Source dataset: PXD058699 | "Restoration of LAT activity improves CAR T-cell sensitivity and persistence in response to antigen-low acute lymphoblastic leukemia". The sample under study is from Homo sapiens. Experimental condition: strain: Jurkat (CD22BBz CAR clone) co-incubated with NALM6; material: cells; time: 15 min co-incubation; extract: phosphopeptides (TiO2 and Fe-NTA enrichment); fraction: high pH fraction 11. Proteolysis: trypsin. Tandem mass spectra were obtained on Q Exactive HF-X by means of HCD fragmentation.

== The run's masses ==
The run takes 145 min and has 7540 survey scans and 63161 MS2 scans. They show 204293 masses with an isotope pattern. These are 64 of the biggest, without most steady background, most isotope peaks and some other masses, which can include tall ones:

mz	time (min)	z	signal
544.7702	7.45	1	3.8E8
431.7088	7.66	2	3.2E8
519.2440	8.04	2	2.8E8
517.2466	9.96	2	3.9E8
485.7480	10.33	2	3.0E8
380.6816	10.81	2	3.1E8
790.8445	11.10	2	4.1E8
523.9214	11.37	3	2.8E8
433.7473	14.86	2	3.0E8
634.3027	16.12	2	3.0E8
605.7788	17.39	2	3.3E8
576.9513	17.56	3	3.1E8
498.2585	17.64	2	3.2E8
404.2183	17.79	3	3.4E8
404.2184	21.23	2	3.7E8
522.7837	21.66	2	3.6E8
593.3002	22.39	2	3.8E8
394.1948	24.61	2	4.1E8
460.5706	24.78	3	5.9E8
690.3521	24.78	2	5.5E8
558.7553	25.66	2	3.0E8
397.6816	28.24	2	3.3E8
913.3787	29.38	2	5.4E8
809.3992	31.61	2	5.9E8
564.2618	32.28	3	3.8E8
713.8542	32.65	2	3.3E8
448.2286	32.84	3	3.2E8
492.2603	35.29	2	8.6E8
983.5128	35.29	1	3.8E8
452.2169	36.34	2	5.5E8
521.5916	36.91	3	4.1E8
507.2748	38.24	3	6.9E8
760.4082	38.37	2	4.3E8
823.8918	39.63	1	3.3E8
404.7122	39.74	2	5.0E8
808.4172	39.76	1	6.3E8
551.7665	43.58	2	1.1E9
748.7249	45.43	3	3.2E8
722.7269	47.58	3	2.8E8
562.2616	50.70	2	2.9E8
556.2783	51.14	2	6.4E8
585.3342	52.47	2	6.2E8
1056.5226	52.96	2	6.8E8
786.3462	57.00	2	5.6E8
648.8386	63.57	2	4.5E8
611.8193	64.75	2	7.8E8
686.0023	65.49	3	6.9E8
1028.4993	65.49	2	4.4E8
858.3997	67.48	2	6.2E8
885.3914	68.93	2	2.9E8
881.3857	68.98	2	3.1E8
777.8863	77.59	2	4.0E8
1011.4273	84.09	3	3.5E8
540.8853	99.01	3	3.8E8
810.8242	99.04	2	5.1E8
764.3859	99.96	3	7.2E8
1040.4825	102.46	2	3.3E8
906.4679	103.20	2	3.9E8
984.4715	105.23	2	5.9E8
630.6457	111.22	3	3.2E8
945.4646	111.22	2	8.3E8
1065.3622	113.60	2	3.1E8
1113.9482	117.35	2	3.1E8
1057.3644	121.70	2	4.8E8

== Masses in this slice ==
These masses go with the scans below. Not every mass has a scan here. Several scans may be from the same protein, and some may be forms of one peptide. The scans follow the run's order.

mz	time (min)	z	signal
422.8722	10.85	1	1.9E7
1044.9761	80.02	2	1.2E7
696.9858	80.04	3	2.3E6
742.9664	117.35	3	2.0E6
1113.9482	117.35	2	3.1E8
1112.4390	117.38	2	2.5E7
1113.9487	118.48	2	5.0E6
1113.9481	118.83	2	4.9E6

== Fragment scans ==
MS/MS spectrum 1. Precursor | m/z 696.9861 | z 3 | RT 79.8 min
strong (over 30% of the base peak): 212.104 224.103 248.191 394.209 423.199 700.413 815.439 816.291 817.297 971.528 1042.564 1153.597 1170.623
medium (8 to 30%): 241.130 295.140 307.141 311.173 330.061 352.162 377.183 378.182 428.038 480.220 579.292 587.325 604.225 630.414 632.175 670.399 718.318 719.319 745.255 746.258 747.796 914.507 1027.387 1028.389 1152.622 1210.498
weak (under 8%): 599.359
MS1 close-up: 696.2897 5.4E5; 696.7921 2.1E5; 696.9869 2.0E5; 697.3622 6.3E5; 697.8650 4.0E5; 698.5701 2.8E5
Peptide matches: unknown

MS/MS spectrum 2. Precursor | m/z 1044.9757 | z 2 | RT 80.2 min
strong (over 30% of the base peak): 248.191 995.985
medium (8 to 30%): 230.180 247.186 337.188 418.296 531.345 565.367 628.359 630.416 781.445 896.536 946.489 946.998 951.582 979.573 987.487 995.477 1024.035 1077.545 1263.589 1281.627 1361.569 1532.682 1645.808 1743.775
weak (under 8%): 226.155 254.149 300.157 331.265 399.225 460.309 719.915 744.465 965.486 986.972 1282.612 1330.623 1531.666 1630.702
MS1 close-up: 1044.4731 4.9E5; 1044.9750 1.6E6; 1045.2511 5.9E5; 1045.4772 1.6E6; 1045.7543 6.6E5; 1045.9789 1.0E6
Peptide matches:
#1 K[Label:2H(4)]VVEAVNS[Phospho]DS[Phospho]DSEFGIPK[Label:2H(4)] 95%
#2 K[Label:2H(4)]VVEAVNS[Phospho]DSDS[Phospho]EFGIPK[Label:2H(4)] 5%
The peaks do not settle the modification site.
Source protein: DNA topoisomerase 2-beta (TOP2B, Q02880)
Identified fragments, taking the likeliest candidate: 248.191 = y2; 418.296 = y4; 565.367 = y5; 781.445 = y7; 331.265 = b3; 460.309 = b4; 531.345 = b5; 630.416 = b6; 744.465 = b7; 230.180 = y2-H2O; 965.486 = y9-H3PO4; 1361.569 = y12-H3PO4; 1531.666 = y14-H3PO4; 1630.702 = b15-H3PO4; 1743.775 = b16-H3PO4; 995.985 = prec-H3PO4^2; 300.157 = internal VEA; 399.225 = internal VVEA; 1532.682 = y14-H3PO4 M+1

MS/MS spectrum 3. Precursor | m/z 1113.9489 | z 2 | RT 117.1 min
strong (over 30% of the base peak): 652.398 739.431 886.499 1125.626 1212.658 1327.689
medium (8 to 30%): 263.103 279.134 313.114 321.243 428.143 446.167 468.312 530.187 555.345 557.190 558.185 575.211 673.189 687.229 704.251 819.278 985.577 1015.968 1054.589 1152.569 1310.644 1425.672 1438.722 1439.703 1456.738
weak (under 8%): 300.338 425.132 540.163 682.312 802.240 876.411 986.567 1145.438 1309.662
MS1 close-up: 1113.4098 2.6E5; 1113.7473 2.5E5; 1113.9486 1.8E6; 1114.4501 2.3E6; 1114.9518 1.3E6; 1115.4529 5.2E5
Peptide matches:
#1 FDS[Phospho]NEEDSAS[Phospho]VFSPSFGLK[Label:2H(4)] 99%
Source protein: DNA topoisomerase 2-beta (TOP2B, Q02880)
Identified fragments: 321.243 = y3; 468.312 = y4; 555.345 = y5; 652.398 = y6; 739.431 = y7; 886.499 = y8; 985.577 = y9; 1152.569 = y10; 1310.644 = y12; 1425.672 = y13; 263.103 = b2; 673.189 = b5; 1054.589 = y10-H3PO4; 1125.626 = y11-H3PO4; 1212.658 = y12-H3PO4; 1327.689 = y13-H3PO4; 1456.738 = y14-H3PO4; 446.167 = b4-H3PO4; 575.211 = b5-H3PO4; 704.251 = b6-H3PO4; 819.278 = b7-H3PO4

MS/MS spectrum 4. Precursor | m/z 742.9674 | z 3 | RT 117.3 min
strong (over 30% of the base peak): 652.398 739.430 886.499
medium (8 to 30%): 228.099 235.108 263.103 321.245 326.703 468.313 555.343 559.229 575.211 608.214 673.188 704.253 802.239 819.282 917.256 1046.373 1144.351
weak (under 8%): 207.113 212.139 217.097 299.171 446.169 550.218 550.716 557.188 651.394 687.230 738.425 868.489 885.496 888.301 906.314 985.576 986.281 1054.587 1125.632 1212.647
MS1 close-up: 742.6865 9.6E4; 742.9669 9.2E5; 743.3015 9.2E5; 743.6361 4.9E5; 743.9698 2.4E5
The same neutral mass as scan 3, in a different charge state and at about the same time. Recurring here: that scan's b5, y3, y4, y5, y6, y7, y8 and y9.
Peptide matches:
#1 FDS[Phospho]NEEDSAS[Phospho]VFSPSFGLK[Label:2H(4)] 85%
#2 FDS[Phospho]NEEDS[Phospho]ASVFSPSFGLK[Label:2H(4)] 10%
The peaks do not settle the modification site.
Source protein: DNA topoisomerase 2-beta (TOP2B, Q02880)
Identified fragments, taking the likeliest candidate: 321.245 = y3; 468.313 = y4; 555.343 = y5; 652.398 = y6; 326.703 = y6^2; 739.430 = y7; 886.499 = y8; 985.576 = y9; 263.103 = b2; 673.188 = b5; 917.256 = b7; 868.489 = y8-H2O; 1054.587 = y10-H3PO4; 1125.632 = y11-H3PO4; 1212.647 = y12-H3PO4; 446.169 = b4-H3PO4; 575.211 = b5-H3PO4; 704.253 = b6-H3PO4; 819.282 = b7-H3PO4; 906.314 = b8-H3PO4; 986.281 = b8-H2O; 1144.351 = b10-H3PO4; 235.108 = a2

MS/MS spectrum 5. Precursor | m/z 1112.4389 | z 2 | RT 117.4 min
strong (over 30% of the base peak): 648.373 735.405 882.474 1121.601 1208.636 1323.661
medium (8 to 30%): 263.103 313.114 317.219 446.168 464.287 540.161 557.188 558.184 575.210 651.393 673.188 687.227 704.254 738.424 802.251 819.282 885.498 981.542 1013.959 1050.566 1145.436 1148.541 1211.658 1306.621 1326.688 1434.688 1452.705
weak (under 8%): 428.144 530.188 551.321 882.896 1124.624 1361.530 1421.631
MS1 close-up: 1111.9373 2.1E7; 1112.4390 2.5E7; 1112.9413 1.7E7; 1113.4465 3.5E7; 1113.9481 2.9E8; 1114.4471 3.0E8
Peptide matches:
#1 FDS[Phospho]NEEDSAS[Phospho]VFSPSFGLK via the M+1 peak 99%
Source protein: DNA topoisomerase 2-beta (TOP2B, Q02880)
Identified fragments: 317.219 = y3; 464.287 = y4; 551.321 = y5; 648.373 = y6; 735.405 = y7; 882.474 = y8; 981.542 = y9; 1148.541 = y10; 1306.621 = y12; 1421.631 = y13; 263.103 = b2; 673.188 = b5; 1050.566 = y10-H3PO4; 1121.601 = y11-H3PO4; 1208.636 = y12-H3PO4; 1323.661 = y13-H3PO4; 1452.705 = y14-H3PO4; 446.168 = b4-H3PO4; 575.210 = b5-H3PO4; 704.254 = b6-H3PO4; 819.282 = b7-H3PO4

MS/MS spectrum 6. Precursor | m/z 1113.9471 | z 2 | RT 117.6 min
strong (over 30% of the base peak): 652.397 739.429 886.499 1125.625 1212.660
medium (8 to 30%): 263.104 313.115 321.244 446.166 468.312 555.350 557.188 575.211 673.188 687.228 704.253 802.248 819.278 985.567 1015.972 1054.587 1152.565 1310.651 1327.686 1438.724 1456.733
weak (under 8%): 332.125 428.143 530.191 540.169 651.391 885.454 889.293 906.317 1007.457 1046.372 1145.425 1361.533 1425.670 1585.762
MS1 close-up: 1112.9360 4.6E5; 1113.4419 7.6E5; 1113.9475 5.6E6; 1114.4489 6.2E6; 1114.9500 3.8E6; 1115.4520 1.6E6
Same neutral mass as scan 4, in a different charge state and at about the same time. Recurring here: scan 4's b5, y3, y4, y5, y6, y7, y8 and y9.
Peptide matches:
#1 FDS[Phospho]NEEDSAS[Phospho]VFSPSFGLK[Label:2H(4)] 99%
Source protein: DNA topoisomerase 2-beta (TOP2B, Q02880)
Identified fragments: 321.244 = y3; 468.312 = y4; 555.350 = y5; 652.397 = y6; 739.429 = y7; 886.499 = y8; 985.567 = y9; 1152.565 = y10; 1425.670 = y13; 263.104 = b2; 673.188 = b5; 1054.587 = y10-H3PO4; 1125.625 = y11-H3PO4; 1212.660 = y12-H3PO4; 1327.686 = y13-H3PO4; 1456.733 = y14-H3PO4; 1585.762 = y15-H3PO4; 332.125 = b3-H3PO4; 446.166 = b4-H3PO4; 575.211 = b5-H3PO4; 704.253 = b6-H3PO4; 819.278 = b7-H3PO4; 906.317 = b8-H3PO4

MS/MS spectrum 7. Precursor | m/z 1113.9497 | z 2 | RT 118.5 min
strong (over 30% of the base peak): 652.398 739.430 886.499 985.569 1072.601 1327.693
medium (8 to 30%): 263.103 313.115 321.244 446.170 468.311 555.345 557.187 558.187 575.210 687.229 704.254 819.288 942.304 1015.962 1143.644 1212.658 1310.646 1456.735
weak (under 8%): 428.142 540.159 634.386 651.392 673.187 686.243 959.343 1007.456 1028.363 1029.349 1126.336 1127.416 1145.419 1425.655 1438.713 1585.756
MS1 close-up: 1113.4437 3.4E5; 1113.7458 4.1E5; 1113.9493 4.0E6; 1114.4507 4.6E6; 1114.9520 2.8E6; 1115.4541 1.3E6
Same precursor as scan 3. A modification may sit on another residue here, which would move the fragments between the two sites. Recurring here: scan 3's y4, y5, y6, y7, y8, y9, y12 and y13.
Peptide matches:
#1 FDS[Phospho]NEEDS[Phospho]ASVFSPSFGLK[Label:2H(4)] 99%
Source protein: DNA topoisomerase 2-beta (TOP2B, Q02880)
Identified fragments: 321.244 = y3; 468.311 = y4; 555.345 = y5; 652.398 = y6; 739.430 = y7; 886.499 = y8; 985.569 = y9; 1072.601 = y10; 1143.644 = y11; 1310.646 = y12; 1425.655 = y13; 263.103 = b2; 673.187 = b5; 634.386 = y6-H2O; 1212.658 = y12-H3PO4; 1327.693 = y13-H3PO4; 1456.735 = y14-H3PO4; 446.170 = b4-H3PO4; 575.210 = b5-H3PO4; 704.254 = b6-H3PO4; 819.288 = b7-H3PO4

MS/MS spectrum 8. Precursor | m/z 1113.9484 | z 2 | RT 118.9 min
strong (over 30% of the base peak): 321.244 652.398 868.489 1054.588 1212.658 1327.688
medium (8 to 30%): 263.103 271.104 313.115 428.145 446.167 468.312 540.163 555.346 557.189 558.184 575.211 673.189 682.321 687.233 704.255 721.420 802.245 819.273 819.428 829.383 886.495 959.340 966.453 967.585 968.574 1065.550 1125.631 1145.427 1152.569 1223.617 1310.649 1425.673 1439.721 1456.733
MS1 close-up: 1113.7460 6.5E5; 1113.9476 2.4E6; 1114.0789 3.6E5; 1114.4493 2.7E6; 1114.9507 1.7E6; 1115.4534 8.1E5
Same precursor as scan 3, but 2 min later. A modification may sit on another residue here, which would move the fragments between the two sites. The peaks in common include that scan's b5, y3, y4, y5, y6, y10, y12 and y13.
Peptide matches:
#1 FDS[Phospho]NEEDSASVFS[Phospho]PSFGLK[Label:2H(4)] 99%
Source protein: DNA topoisomerase 2-beta (TOP2B, Q02880)
Identified fragments: 321.244 = y3; 468.312 = y4; 555.346 = y5; 652.398 = y6; 966.453 = y8; 1065.550 = y9; 1152.569 = y10; 1223.617 = y11; 1310.649 = y12; 1425.673 = y13; 263.103 = b2; 673.189 = b5; 802.245 = b6; 721.420 = y7-H3PO4; 868.489 = y8-H3PO4; 1054.588 = y10-H3PO4; 1125.631 = y11-H3PO4; 1212.658 = y12-H3PO4; 1327.688 = y13-H3PO4; 1456.733 = y14-H3PO4; 446.167 = b4-H3PO4; 575.211 = b5-H3PO4; 704.255 = b6-H3PO4; 819.273 = b7-H3PO4

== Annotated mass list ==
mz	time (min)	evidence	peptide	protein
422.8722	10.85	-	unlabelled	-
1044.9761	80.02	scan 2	K[Label:2H(4)]VVEAVNS[Phospho]DS[Phospho]DSEFGIPK[Label:2H(4)] (site uncertain)	TOP2B
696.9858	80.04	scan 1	unlabelled	-
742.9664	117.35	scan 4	FDS[Phospho]NEEDSAS[Phospho]VFSPSFGLK[Label:2H(4)] (site uncertain)	TOP2B
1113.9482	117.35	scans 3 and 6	FDS[Phospho]NEEDSAS[Phospho]VFSPSFGLK[Label:2H(4)]	TOP2B
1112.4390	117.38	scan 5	FDS[Phospho]NEEDSAS[Phospho]VFSPSFGLK via the M+1 peak	TOP2B
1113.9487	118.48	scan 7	FDS[Phospho]NEEDS[Phospho]ASVFSPSFGLK[Label:2H(4)]	TOP2B
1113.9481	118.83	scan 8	FDS[Phospho]NEEDSASVFS[Phospho]PSFGLK[Label:2H(4)]	TOP2B

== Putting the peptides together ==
- Scans 2, 3, 4, 5, 6, 7 and 8: 2 peptides of DNA topoisomerase 2-beta (TOP2B, Q02880). These scans cover residues 1464-1482 and 1515-1532 of its 1626 residues.